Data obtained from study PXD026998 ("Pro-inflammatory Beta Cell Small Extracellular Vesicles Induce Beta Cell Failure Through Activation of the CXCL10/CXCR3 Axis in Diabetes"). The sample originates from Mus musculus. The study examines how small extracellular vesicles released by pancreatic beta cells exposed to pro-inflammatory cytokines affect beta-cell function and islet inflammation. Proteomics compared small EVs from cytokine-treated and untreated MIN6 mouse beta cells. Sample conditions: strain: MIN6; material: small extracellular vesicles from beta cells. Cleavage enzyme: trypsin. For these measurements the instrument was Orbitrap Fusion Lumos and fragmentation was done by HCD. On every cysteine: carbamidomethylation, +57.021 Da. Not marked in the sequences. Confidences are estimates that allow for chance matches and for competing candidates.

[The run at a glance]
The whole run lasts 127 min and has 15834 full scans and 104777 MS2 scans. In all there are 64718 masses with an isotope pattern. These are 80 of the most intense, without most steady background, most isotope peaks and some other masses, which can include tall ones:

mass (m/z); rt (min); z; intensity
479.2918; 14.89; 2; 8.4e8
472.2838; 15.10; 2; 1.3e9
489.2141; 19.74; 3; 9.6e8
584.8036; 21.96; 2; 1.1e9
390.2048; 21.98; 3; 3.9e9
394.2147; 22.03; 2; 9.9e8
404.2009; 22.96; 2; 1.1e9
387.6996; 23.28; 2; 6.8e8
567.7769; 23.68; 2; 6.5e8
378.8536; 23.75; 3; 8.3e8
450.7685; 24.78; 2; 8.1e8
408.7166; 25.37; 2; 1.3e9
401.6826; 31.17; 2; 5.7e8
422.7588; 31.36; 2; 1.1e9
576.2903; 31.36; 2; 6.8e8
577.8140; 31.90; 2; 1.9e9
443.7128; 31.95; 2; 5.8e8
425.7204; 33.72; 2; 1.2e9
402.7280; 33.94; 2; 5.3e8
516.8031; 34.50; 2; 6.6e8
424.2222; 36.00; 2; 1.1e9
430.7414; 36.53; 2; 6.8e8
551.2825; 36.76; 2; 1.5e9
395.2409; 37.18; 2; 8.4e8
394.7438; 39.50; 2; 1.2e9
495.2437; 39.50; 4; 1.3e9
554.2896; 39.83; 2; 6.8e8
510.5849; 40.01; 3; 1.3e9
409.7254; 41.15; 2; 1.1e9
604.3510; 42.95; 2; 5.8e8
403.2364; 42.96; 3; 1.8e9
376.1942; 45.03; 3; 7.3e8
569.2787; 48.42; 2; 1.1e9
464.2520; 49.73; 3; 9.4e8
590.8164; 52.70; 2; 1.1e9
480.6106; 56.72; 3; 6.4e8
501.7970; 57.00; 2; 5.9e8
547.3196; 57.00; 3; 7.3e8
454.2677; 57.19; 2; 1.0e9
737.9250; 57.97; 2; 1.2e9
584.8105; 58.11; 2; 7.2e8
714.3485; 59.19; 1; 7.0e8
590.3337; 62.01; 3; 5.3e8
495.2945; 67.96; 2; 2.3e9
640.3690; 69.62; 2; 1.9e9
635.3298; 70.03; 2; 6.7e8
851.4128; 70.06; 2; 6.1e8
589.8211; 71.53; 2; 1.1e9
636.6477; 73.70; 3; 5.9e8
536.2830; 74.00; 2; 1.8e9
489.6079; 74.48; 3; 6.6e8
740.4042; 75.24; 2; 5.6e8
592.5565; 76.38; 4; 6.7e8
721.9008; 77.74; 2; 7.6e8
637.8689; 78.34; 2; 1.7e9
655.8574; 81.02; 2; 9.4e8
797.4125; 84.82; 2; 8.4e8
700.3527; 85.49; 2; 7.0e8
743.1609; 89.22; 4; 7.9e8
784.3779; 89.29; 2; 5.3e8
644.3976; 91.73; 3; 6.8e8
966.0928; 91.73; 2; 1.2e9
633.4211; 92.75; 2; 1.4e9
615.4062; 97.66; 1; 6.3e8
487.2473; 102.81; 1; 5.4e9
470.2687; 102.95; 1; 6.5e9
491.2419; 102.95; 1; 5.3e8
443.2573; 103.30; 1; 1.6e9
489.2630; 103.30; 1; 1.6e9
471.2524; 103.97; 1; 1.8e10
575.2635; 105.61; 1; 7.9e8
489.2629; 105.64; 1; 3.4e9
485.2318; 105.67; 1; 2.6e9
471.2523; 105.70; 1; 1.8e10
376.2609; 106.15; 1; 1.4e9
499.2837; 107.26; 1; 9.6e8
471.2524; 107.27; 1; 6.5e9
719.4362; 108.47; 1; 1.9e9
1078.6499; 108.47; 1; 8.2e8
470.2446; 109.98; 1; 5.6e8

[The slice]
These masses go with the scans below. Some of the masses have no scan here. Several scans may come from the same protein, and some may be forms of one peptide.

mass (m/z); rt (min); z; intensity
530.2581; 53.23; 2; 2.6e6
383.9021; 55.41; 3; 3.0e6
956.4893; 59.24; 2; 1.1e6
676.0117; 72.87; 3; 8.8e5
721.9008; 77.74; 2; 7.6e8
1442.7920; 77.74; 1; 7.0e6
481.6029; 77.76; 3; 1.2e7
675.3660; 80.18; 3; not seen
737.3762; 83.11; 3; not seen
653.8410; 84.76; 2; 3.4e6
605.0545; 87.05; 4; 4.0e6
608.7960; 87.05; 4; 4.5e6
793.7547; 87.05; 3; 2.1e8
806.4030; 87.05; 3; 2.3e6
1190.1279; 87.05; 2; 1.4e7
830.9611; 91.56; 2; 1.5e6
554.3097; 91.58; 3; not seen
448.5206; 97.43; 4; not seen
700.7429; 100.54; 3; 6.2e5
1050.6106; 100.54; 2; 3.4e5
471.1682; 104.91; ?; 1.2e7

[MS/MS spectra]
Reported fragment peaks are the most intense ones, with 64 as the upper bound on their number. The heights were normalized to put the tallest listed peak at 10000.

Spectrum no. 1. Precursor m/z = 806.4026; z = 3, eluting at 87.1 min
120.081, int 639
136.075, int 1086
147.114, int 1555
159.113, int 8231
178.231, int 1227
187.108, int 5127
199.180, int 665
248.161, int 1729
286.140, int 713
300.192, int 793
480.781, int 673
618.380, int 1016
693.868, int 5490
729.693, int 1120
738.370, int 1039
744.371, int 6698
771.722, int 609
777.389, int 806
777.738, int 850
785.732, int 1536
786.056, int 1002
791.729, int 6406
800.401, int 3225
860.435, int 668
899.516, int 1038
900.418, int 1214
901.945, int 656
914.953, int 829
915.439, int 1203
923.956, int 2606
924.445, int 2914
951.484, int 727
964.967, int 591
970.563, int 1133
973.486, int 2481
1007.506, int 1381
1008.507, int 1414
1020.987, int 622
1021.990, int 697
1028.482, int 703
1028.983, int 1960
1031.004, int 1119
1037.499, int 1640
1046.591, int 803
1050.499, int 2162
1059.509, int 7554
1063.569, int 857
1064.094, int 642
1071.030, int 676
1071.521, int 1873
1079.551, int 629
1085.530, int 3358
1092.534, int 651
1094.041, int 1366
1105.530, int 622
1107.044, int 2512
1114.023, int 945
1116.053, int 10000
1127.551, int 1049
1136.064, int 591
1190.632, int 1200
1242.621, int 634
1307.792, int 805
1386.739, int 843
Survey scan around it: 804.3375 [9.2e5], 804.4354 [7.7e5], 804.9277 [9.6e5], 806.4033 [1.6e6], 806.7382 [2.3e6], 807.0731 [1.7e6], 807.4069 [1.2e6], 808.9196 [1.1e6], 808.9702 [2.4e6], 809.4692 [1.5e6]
Peptide call: SVLGDVGITEVFSDRADLSGITK plus a calcium ion in place of two protons (+37.947 Da), site not determined (prob. 0.40); another sequence or form (prob. 0.60)
Interpreted peaks: 1116.053 = y21++; 159.113 = a2; 1059.509 = y20++; 744.371 = y21+++; 187.108 = b2; 1085.530 = b21++; 800.401 = prec-H2O+++; 923.956 = y17++; 1107.044 = y21-H2O++; 973.486 = y18++; 1050.499 = y20-H2O++; 1028.983 = b20++; 248.161 = y2; 147.114 = y1; 900.418 = b17++; 915.439 = y17-NH3++; 1031.004 = y19++; 1127.551 = b22-NH3++; 618.380 = y6; 914.953 = y17-H2O++; 777.389 = y22+++; 300.192 = b3; 286.140 = int LGD; 1021.990 = y19-H2O++; 480.781 = y9++; 120.081 = immonium F; 964.967 = y18-NH3++; 1136.064 = b22++

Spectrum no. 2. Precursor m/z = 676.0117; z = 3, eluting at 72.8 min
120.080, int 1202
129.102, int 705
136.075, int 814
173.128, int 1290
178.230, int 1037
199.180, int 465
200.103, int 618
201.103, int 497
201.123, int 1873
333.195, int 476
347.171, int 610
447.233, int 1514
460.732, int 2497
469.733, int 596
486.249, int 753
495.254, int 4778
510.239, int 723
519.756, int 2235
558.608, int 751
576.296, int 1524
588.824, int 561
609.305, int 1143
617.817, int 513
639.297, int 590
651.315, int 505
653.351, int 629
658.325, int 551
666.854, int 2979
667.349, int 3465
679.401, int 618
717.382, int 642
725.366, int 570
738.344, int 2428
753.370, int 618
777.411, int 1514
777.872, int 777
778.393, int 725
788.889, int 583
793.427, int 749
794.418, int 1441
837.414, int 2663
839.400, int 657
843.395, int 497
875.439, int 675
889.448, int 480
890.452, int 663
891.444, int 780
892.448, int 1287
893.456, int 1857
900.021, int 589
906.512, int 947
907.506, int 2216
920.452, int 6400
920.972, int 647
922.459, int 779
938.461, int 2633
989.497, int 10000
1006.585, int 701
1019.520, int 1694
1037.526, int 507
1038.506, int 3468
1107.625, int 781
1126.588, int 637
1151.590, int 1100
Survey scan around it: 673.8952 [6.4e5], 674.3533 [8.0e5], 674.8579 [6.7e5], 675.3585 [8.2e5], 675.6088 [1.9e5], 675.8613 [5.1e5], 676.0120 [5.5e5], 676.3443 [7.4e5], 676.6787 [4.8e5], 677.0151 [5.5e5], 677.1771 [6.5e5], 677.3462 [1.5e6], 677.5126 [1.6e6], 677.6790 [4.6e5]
Peptide call: SGVHEVEVTVPDTITEWK (prob. 0.99)
Interpreted peaks: 989.497 = y8; 920.452 = b9-H2O; 495.254 = y8++; 837.414 = b8; 938.461 = b9; 460.732 = b9-H2O++; 738.344 = b7; 201.123 = int VT; 1019.520 = b10-H2O; 777.411 = y6; 173.128 = int VT-CO; 892.448 = y7; 609.305 = b6; 486.249 = y8-H2O++; 510.239 = b5; 129.102 = y1-H2O; 469.733 = b9++; 1037.526 = b10; 333.195 = y2

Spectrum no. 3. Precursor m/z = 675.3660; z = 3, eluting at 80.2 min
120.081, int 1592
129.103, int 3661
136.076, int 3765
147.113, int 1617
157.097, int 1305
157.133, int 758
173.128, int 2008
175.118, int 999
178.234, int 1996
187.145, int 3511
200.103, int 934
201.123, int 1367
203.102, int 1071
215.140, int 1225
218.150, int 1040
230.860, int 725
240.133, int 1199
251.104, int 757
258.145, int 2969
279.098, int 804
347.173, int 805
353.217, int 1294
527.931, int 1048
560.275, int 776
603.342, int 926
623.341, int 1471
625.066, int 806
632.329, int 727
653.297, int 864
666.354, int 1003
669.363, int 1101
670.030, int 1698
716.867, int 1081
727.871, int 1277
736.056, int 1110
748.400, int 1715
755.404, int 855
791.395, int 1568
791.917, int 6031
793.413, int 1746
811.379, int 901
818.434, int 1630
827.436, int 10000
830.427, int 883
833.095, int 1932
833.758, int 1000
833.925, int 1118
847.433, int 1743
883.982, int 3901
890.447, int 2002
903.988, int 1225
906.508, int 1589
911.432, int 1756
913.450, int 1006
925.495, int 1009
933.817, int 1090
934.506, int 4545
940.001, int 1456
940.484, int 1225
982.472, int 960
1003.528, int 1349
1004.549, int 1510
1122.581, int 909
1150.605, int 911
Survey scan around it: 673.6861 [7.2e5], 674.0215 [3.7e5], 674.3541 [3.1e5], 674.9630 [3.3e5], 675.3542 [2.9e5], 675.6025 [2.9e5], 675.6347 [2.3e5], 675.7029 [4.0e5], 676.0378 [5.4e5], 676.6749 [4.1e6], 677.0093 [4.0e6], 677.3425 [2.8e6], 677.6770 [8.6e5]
Peptide call: GVTIASGGVLPNIHPELLAK with a calcium ion in place of two protons (+37.947 Da); the site is not settled (prob. 0.40); another sequence or form (prob. 0.60)
Interpreted peaks: 827.436 = y16++; 791.917 = y15++; 934.506 = y18++; 883.982 = y17++; 129.103 = a2; 187.145 = int TI-CO; 258.145 = b3; 847.433 = b17++; 748.400 = y14++; 818.434 = y16-H2O++; 147.113 = y1; 623.341 = y18+++; 201.123 = y2-NH3; 157.097 = b2; 353.217 = b4-H2O; 215.140 = int TI; 940.484 = y8-H2O; 240.133 = b3-H2O; 669.363 = prec-H2O+++; 218.150 = y2; 925.495 = y18-H2O++

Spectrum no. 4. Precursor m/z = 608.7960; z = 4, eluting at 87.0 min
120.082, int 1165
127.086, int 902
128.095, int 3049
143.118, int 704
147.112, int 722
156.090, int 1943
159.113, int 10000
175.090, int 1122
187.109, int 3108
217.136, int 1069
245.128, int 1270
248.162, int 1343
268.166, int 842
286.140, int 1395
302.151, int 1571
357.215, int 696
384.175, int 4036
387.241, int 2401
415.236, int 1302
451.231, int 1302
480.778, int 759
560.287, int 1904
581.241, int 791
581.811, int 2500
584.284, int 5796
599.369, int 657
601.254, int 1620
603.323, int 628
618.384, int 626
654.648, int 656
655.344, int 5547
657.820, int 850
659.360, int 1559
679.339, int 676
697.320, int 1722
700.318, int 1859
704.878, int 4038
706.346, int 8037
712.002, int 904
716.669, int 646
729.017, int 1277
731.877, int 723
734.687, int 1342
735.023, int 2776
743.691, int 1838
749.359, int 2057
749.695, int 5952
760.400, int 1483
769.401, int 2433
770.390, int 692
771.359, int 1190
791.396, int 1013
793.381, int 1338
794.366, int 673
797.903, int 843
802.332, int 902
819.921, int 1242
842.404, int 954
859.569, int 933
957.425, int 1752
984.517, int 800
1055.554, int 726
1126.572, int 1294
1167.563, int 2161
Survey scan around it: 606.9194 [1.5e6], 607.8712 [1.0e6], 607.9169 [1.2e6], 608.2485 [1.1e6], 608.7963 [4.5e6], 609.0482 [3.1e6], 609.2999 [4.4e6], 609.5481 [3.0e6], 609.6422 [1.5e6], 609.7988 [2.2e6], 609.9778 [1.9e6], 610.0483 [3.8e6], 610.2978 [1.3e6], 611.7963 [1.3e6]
Peptide call: SVLGDVGITEVFSDRADLSGITK with an iron(III) ion in place of three protons (+52.911 Da); the site is not settled (prob. 0.90)
Interpreted peaks: 159.113 = a2; 655.344 = y12++; 704.878 = y13++; 187.109 = b2; 581.811 = y11++; 769.401 = y14++; 749.359 = y21+++; 760.400 = y14-H2O++; 248.162 = y2; 819.921 = y15++; 120.082 = immonium F; 480.778 = y9++; 147.112 = y1; 357.215 = b4; 618.384 = y6

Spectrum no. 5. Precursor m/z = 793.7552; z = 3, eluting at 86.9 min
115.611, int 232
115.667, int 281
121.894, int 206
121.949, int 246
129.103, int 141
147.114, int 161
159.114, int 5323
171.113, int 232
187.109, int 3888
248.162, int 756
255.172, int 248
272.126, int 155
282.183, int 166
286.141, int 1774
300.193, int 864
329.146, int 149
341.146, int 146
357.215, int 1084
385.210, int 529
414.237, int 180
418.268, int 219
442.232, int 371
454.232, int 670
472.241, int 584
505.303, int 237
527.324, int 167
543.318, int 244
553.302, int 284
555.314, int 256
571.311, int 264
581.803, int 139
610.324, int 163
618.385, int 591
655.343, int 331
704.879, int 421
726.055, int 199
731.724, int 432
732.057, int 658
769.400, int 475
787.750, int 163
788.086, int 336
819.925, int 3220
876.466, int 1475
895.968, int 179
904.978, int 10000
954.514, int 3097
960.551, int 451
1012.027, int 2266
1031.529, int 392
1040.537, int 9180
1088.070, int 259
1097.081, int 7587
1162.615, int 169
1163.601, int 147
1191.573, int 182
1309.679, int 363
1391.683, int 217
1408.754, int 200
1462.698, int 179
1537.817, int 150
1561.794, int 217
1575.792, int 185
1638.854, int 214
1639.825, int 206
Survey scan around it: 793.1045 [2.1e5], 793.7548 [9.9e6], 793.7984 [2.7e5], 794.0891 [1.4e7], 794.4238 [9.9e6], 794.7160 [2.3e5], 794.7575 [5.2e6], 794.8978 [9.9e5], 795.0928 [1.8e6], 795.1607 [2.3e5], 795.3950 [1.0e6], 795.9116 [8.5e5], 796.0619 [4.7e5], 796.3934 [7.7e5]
Compared with scan 4, the neutral mass is about 52.91 Da lighter. The peaks in common include that scan's b4, y1, y2, y6, y12++, y13++, y14++ and y15++. Moved by the same mass, divided by the ion's charge: scan 4's y21+++ to 731.724.
Peptide call: SVLGDVGITEVFSDRADLSGITK (prob. 0.99)
Interpreted peaks: 904.978 = y17++; 1040.537 = y20++; 1097.081 = y21++; 159.114 = a2; 187.109 = b2; 819.925 = y15++; 954.514 = y18++; 1012.027 = y19++; 286.141 = int LGD; 876.466 = y16++; 357.215 = b4; 300.193 = b3; 248.162 = y2; 454.232 = b5-H2O; 732.057 = y21+++ M+1; 618.385 = y6; 472.241 = b5; 385.210 = int VLGD; 769.400 = y14++; 960.551 = y9; 731.724 = y21+++; 704.879 = y13++; 1031.529 = y20-H2O++; 1309.679 = y12; 788.086 = prec-NH3+++; 655.343 = y12++; 553.302 = b6-H2O; 571.311 = b6; 1088.070 = y21-H2O++; 543.318 = a6; 505.303 = y5; 171.113 = int LG; 418.268 = y4; 1638.854 = y15; 1408.754 = y13; 895.968 = y17-H2O++; 1162.615 = y11; 282.183 = b3-H2O; 610.324 = b7-H2O; 787.750 = prec-H2O+++; 147.114 = y1; 272.126 = int GDV; 329.146 = int GDVG; 129.103 = y1-H2O

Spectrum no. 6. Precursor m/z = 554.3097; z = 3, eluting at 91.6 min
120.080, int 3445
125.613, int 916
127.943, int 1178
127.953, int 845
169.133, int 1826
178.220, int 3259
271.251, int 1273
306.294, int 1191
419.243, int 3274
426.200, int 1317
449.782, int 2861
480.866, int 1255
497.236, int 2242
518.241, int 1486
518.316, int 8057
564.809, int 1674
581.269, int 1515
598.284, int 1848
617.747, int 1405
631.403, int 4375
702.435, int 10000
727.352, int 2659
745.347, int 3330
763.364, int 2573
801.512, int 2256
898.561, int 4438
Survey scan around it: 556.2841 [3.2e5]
Peptide call: ETVNATFPVAIVMLR (prob. 0.90)
Interpreted peaks: 702.435 = y6; 518.316 = y4; 898.561 = y8; 631.403 = y5; 120.080 = immonium F; 745.347 = b7-H2O; 419.243 = y3; 449.782 = y8++; 763.364 = b7; 801.512 = y7; 497.236 = b5-H2O; 598.284 = b6-H2O; 426.200 = b4-H2O

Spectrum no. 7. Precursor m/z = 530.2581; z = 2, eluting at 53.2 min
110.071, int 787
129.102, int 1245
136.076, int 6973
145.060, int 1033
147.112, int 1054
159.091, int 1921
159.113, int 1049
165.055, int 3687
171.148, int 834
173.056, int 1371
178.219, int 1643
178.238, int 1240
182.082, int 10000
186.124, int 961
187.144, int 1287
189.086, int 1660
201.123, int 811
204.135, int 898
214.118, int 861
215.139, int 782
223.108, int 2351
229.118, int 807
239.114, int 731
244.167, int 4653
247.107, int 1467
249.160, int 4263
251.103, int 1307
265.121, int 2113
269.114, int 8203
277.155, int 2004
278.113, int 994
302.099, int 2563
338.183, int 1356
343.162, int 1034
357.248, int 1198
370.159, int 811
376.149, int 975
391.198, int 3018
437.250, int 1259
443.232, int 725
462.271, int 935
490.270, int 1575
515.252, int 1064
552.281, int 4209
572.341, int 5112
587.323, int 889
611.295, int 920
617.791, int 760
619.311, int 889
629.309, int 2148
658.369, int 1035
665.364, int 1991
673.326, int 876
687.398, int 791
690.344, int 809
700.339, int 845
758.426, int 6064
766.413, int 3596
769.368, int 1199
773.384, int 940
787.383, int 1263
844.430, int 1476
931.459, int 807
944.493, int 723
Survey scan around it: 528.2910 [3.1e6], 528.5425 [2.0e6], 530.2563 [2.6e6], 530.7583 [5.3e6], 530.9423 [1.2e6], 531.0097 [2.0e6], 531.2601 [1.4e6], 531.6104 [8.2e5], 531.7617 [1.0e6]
Peptide call: LYNVEATSY (prob. 0.90)
Interpreted peaks: 182.082 = y1; 269.114 = y2; 136.076 = immonium Y; 249.160 = a2; 391.198 = b3; 277.155 = b2; 490.270 = b4; 251.103 = y2-H2O; 343.162 = int NVE; 773.384 = b7-H2O; 462.271 = a4; 619.311 = b5; 673.326 = b6-NH3; 370.159 = y3; 690.344 = b6

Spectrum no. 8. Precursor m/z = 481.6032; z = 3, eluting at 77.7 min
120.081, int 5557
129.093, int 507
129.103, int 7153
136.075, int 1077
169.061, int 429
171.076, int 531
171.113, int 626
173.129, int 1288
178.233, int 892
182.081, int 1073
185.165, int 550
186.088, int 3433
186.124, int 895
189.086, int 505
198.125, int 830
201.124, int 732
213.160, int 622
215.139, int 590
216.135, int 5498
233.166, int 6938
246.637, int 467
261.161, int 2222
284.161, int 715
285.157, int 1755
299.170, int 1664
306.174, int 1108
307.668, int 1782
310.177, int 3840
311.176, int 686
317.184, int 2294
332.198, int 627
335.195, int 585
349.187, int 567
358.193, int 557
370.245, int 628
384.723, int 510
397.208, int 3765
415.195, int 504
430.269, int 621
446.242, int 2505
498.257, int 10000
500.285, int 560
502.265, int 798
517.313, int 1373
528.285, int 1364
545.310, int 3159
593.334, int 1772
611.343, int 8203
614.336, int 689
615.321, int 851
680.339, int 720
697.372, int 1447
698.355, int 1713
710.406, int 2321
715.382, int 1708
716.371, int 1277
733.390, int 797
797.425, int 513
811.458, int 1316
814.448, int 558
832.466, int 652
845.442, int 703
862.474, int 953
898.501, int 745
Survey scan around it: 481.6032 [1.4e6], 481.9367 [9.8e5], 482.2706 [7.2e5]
Peptide call: FLANVSTVLTSKY (prob. 0.99)
Interpreted peaks: 498.257 = y4; 611.343 = y5; 233.166 = a2; 120.081 = immonium F; 216.135 = int SK; 310.177 = y2; 397.208 = y3; 186.088 = int AN; 545.310 = b5; 446.242 = b4; 710.406 = y6; 317.184 = int TSK; 261.161 = b2; 593.334 = y5-H2O; 285.157 = int ANV; 715.382 = b7-H2O; 299.170 = int LAN; 517.313 = a5; 528.285 = b5-NH3; 811.458 = y7; 173.129 = int TV-CO; 716.371 = b7-NH3; 306.174 = y5++; 136.075 = immonium Y; 182.081 = y1; 615.321 = b6-NH3; 198.125 = int SK-H2O; 733.390 = b7; 898.501 = y8; 201.124 = int TV; 614.336 = b6-H2O; 832.466 = b8; 332.198 = b3; 213.160 = int VL; 430.269 = int LTSK; 215.139 = int LT; 814.448 = b8-H2O; 185.165 = int VL-CO; 171.076 = int ST-H2O; 189.086 = int ST

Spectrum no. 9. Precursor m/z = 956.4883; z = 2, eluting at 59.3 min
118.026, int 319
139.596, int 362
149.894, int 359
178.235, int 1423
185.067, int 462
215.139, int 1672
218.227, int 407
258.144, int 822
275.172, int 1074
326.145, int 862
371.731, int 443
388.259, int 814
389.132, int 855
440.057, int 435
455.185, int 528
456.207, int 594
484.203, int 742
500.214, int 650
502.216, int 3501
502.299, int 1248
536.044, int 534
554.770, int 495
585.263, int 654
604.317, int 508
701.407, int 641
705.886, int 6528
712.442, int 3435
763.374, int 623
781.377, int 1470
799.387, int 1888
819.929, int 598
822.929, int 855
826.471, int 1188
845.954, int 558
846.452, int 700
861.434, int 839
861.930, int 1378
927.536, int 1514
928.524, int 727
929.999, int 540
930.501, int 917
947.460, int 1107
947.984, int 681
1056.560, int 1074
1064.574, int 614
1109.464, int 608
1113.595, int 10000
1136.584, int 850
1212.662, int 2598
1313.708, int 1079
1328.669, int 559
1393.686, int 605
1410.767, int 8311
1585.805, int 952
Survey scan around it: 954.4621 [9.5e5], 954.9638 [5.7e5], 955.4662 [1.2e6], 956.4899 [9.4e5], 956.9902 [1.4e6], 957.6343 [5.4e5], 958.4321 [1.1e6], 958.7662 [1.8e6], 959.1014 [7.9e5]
Peptide call: LTDGDPTVGETNPLNIQK (prob. 0.99)
Interpreted peaks: 1113.595 = y10; 1410.767 = y13; 705.886 = y13++; 502.216 = b5; 712.442 = y6; 1212.662 = y11; 799.387 = b8; 215.139 = b2; 927.536 = y8; 781.377 = b8-H2O; 502.299 = y4; 826.471 = y7; 1313.708 = y12; 275.172 = y2; 1056.560 = y9; 389.132 = int TDGD; 258.144 = y2-NH3; 388.259 = y3; 484.203 = b5-H2O; 947.984 = prec-NH3++

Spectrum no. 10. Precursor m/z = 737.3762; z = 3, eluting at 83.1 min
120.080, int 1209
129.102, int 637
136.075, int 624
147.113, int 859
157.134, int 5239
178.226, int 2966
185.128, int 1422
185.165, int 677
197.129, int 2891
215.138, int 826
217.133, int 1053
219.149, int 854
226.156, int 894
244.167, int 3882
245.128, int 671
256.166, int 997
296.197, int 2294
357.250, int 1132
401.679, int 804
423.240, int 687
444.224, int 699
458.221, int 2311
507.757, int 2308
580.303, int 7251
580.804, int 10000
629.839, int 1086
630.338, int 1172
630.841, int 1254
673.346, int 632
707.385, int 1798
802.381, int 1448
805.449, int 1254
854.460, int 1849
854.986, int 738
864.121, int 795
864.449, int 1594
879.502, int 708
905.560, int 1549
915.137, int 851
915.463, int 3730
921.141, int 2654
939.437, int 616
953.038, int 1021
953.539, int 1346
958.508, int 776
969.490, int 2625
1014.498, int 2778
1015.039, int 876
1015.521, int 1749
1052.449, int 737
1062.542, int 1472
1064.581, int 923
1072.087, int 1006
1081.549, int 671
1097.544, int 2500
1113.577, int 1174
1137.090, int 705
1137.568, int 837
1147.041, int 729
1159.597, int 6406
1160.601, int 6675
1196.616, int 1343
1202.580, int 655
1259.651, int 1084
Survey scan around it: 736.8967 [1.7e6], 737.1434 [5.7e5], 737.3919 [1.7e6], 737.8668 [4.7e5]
Peptide call: HRYEDTLVVQDFGNIFTR (prob. 0.90)
Interpreted peaks: 1014.498 = b8; 969.490 = y8; 1097.544 = y9; 458.221 = b7++; 507.757 = b8++; 854.460 = y7; 707.385 = y6; 1196.616 = y10; 120.080 = immonium F; 1113.577 = b9; 401.679 = b6++; 423.240 = y3; 136.075 = immonium Y

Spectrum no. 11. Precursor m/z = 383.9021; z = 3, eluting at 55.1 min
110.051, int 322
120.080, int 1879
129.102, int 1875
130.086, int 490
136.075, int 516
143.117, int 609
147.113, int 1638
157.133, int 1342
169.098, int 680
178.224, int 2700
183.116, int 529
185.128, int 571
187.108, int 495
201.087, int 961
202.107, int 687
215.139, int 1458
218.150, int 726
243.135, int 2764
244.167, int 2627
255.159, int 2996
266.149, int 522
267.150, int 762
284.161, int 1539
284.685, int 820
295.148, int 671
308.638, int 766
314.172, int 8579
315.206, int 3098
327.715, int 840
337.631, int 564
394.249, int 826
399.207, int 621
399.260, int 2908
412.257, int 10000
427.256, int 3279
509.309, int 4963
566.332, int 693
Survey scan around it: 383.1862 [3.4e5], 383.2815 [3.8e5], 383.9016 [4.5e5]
Peptide call: LEAIITPPPAK (prob. 0.99)
Interpreted peaks: 412.257 = y4; 314.172 = b3; 509.309 = y5; 427.256 = b4; 315.206 = y3; 255.159 = y5++; 399.260 = a4; 243.135 = b2; 129.102 = y1-H2O; 147.113 = y1; 215.139 = a2; 157.133 = int AI-CO; 201.087 = int EA; 394.249 = y4-H2O; 218.150 = y2; 169.098 = int PA; 185.128 = int AI; 266.149 = int PPA; 130.086 = y1-NH3

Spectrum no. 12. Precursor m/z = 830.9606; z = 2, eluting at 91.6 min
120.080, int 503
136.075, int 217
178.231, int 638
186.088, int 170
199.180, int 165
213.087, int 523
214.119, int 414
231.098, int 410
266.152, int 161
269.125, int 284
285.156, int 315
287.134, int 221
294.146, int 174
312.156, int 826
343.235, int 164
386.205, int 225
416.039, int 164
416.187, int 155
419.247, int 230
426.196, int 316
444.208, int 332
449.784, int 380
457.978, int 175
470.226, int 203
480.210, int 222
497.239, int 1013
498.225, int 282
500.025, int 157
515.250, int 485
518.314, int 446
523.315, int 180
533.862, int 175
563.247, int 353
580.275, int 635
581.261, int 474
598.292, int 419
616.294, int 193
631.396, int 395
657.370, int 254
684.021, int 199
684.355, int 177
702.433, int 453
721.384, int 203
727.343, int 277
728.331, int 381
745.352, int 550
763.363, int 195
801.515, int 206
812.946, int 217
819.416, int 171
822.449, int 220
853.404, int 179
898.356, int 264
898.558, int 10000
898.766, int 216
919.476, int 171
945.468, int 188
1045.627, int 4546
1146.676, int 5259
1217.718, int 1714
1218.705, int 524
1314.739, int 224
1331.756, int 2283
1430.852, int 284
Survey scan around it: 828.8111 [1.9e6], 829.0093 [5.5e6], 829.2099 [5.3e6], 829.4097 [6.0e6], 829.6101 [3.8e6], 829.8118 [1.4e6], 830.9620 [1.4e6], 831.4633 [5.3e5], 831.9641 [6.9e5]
Same neutral mass as scan 6, in a different charge state and at about the same time. Shared peaks include scan 6's b7, y3, y4, y5, y6, y7, y8 and y8++.
Peptide call: ETVNATFPVAIVMLR (prob. 0.99)
Interpreted peaks: 898.558 = y8; 1146.676 = y10; 1045.627 = y9; 1331.756 = y12; 1217.718 = y11; 497.239 = b5-H2O; 312.156 = b3-H2O; 745.352 = b7-H2O; 213.087 = b2-H2O; 120.080 = immonium F; 515.250 = b5; 702.433 = y6; 518.314 = y4; 598.292 = b6-H2O; 214.119 = int VN; 231.098 = b2; 631.396 = y5; 449.784 = y8++; 444.208 = b4; 426.196 = b4-H2O; 285.156 = int VNA; 269.125 = int NAT-H2O; 498.225 = b5-NH3; 657.370 = y12-H2O++; 419.247 = y3; 386.205 = int TVNA; 1314.739 = y12-NH3; 287.134 = int NAT; 822.449 = prec-NH3++; 801.515 = y7; 763.363 = b7; 616.294 = b6; 523.315 = y9++; 186.088 = int NA

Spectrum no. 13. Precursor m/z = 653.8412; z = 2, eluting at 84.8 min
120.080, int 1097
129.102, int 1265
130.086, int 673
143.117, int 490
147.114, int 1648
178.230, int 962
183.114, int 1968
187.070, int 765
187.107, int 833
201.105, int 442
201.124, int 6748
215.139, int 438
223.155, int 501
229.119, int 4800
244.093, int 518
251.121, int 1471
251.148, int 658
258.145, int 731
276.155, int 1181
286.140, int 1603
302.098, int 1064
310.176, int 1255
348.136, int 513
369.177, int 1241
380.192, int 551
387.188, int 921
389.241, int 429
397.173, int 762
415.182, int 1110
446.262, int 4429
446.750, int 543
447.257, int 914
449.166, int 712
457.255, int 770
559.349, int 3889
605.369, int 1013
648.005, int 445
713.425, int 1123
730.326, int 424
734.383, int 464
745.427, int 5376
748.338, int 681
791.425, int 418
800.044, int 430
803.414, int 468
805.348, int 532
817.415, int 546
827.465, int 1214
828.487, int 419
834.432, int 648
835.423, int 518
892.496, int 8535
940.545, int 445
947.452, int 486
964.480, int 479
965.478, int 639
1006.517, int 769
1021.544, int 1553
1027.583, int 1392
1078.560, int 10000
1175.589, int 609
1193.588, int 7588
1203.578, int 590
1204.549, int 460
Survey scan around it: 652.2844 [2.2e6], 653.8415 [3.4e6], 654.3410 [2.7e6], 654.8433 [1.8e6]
Peptide call: LDGEFWLGLEK (prob. 0.99)
Interpreted peaks: 1078.560 = y9; 892.496 = y7; 1193.588 = y10; 201.124 = a2; 745.427 = y6; 229.119 = b2; 446.262 = y4; 559.349 = y5; 147.114 = y1; 286.140 = b3; 1021.544 = y8; 129.102 = y1-H2O; 276.155 = y2; 415.182 = b4; 120.080 = immonium F; 302.098 = int DGE; 387.188 = a4; 187.070 = int GE; 397.173 = b4-H2O; 258.145 = a3; 449.166 = int DGEF; 748.338 = b6; 130.086 = y1-NH3; 1175.589 = y10-H2O; 446.750 = y7++; 389.241 = y3; 730.326 = b6-H2O

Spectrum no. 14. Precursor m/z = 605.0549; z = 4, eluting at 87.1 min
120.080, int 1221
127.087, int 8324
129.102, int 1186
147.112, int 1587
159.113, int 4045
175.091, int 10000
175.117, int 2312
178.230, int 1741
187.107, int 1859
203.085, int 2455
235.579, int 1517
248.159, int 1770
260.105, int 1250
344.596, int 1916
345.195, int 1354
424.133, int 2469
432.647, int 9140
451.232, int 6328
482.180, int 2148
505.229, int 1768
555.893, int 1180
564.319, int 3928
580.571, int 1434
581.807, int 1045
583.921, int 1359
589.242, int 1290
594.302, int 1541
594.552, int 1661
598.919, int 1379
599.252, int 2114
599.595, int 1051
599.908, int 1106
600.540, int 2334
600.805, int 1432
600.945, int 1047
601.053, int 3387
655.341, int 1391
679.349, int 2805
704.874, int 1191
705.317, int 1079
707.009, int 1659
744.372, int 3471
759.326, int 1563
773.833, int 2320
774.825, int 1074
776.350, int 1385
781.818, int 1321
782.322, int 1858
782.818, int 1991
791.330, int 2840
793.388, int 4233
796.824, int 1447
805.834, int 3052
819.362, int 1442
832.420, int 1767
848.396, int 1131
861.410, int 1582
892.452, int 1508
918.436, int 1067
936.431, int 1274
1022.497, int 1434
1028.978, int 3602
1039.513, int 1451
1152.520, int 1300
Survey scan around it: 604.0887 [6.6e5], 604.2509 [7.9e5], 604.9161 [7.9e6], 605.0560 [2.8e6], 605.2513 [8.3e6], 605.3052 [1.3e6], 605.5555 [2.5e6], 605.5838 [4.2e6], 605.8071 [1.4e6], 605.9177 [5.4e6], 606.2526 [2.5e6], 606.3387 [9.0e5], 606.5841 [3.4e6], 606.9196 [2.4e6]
Peptide call: SVLGDVGITEVFSDRADLSGITK + a calcium ion in place of two protons (+37.947 Da) (site open) (prob. 0.40); another sequence or form (prob. 0.60)
Interpreted peaks: 159.113 = a2; 1028.978 = b20++; 744.372 = y21+++; 187.107 = b2; 248.159 = y2; 147.112 = y1; 655.341 = y12++; 120.080 = immonium F; 704.874 = y13++; 129.102 = y1-H2O; 581.807 = y11++

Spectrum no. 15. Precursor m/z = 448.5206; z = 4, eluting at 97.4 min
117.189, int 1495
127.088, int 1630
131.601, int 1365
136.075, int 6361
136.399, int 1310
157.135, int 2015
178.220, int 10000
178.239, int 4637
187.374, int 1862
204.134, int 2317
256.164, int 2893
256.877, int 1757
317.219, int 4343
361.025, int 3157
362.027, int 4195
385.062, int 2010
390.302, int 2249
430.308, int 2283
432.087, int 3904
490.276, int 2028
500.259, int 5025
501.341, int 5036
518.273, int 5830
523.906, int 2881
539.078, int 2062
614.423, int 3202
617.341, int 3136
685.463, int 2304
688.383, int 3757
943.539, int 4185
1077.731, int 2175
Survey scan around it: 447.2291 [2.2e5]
Peptide call: RPYTVAIAAYALALLGK (prob. 0.99)
Interpreted peaks: 136.075 = immonium Y; 518.273 = b4; 501.341 = y5; 500.259 = b4-H2O; 317.219 = y3; 943.539 = b9; 688.383 = b6; 614.423 = y6; 617.341 = b5; 256.164 = int AIA; 204.134 = y2; 685.463 = y7; 430.308 = y4; 490.276 = a4

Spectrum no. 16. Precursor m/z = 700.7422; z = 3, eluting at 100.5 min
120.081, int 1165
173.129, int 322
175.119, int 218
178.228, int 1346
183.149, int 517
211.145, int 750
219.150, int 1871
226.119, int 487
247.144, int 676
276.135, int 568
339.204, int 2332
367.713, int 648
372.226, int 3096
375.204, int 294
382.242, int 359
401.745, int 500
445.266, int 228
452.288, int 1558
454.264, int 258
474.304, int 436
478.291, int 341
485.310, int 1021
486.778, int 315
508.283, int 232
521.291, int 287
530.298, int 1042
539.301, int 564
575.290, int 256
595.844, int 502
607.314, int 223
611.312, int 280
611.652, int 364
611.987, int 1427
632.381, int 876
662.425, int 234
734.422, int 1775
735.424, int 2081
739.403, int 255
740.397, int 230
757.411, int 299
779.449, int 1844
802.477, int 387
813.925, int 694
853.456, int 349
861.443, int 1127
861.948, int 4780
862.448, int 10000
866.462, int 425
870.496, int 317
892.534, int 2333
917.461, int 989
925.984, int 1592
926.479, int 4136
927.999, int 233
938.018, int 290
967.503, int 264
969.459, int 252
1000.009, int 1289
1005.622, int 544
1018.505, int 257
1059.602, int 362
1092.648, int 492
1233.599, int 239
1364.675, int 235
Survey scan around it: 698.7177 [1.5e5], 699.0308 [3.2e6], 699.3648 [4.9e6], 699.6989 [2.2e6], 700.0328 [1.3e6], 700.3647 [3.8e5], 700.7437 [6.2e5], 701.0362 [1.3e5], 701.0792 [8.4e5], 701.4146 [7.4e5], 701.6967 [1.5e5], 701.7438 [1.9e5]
Peptide call: [Delta:H(2)C(2)]-IAQLPLTGSTSIIFFLPQK (prob. 0.90)
Interpreted peaks: 372.226 = y3; 892.534 = y7; 339.204 = b3; 779.449 = y6; 452.288 = b4; 120.081 = immonium F; 485.310 = y4; 632.381 = y5; 211.145 = b2; 1005.622 = y8; 183.149 = a2; 1092.648 = y9; 662.425 = b6

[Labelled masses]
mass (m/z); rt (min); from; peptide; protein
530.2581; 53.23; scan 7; LYNVEATSY; -
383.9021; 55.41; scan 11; LEAIITPPPAK; Macroh2a1
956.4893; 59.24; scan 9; LTDGDPTVGETNPLNIQK; -
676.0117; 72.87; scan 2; SGVHEVEVTVPDTITEWK; -
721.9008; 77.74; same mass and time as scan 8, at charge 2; FLANVSTVLTSKY; -
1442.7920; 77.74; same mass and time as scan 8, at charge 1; FLANVSTVLTSKY; -
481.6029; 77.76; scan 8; FLANVSTVLTSKY; -
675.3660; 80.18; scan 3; GVTIASGGVLPNIHPELLAK with a calcium ion in place of two protons (+37.947 Da) (unlocalised) (only a guess); Macroh2a1, if the peptide is right
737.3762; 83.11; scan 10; HRYEDTLVVQDFGNIFTR; Ctsa
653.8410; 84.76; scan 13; LDGEFWLGLEK; -
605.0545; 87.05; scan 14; SVLGDVGITEVFSDRADLSGITK, carrying a calcium ion in place of two protons (+37.947 Da) at an undetermined site (only a guess); -
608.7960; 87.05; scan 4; SVLGDVGITEVFSDRADLSGITK, carrying an iron(III) ion in place of three protons (+52.911 Da) at an undetermined site; -
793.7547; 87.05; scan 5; SVLGDVGITEVFSDRADLSGITK; -
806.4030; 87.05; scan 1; SVLGDVGITEVFSDRADLSGITK with a calcium ion in place of two protons (+37.947 Da) (unlocalised) (only a guess); -
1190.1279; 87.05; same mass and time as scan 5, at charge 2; SVLGDVGITEVFSDRADLSGITK; -
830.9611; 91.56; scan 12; ETVNATFPVAIVMLR; Dera
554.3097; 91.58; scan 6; ETVNATFPVAIVMLR; Dera
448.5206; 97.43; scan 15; RPYTVAIAAYALALLGK; -
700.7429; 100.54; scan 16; [Delta:H(2)C(2)]-IAQLPLTGSTSIIFFLPQK; -
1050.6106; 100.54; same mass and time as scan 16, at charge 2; [Delta:H(2)C(2)]-IAQLPLTGSTSIIFFLPQK; -
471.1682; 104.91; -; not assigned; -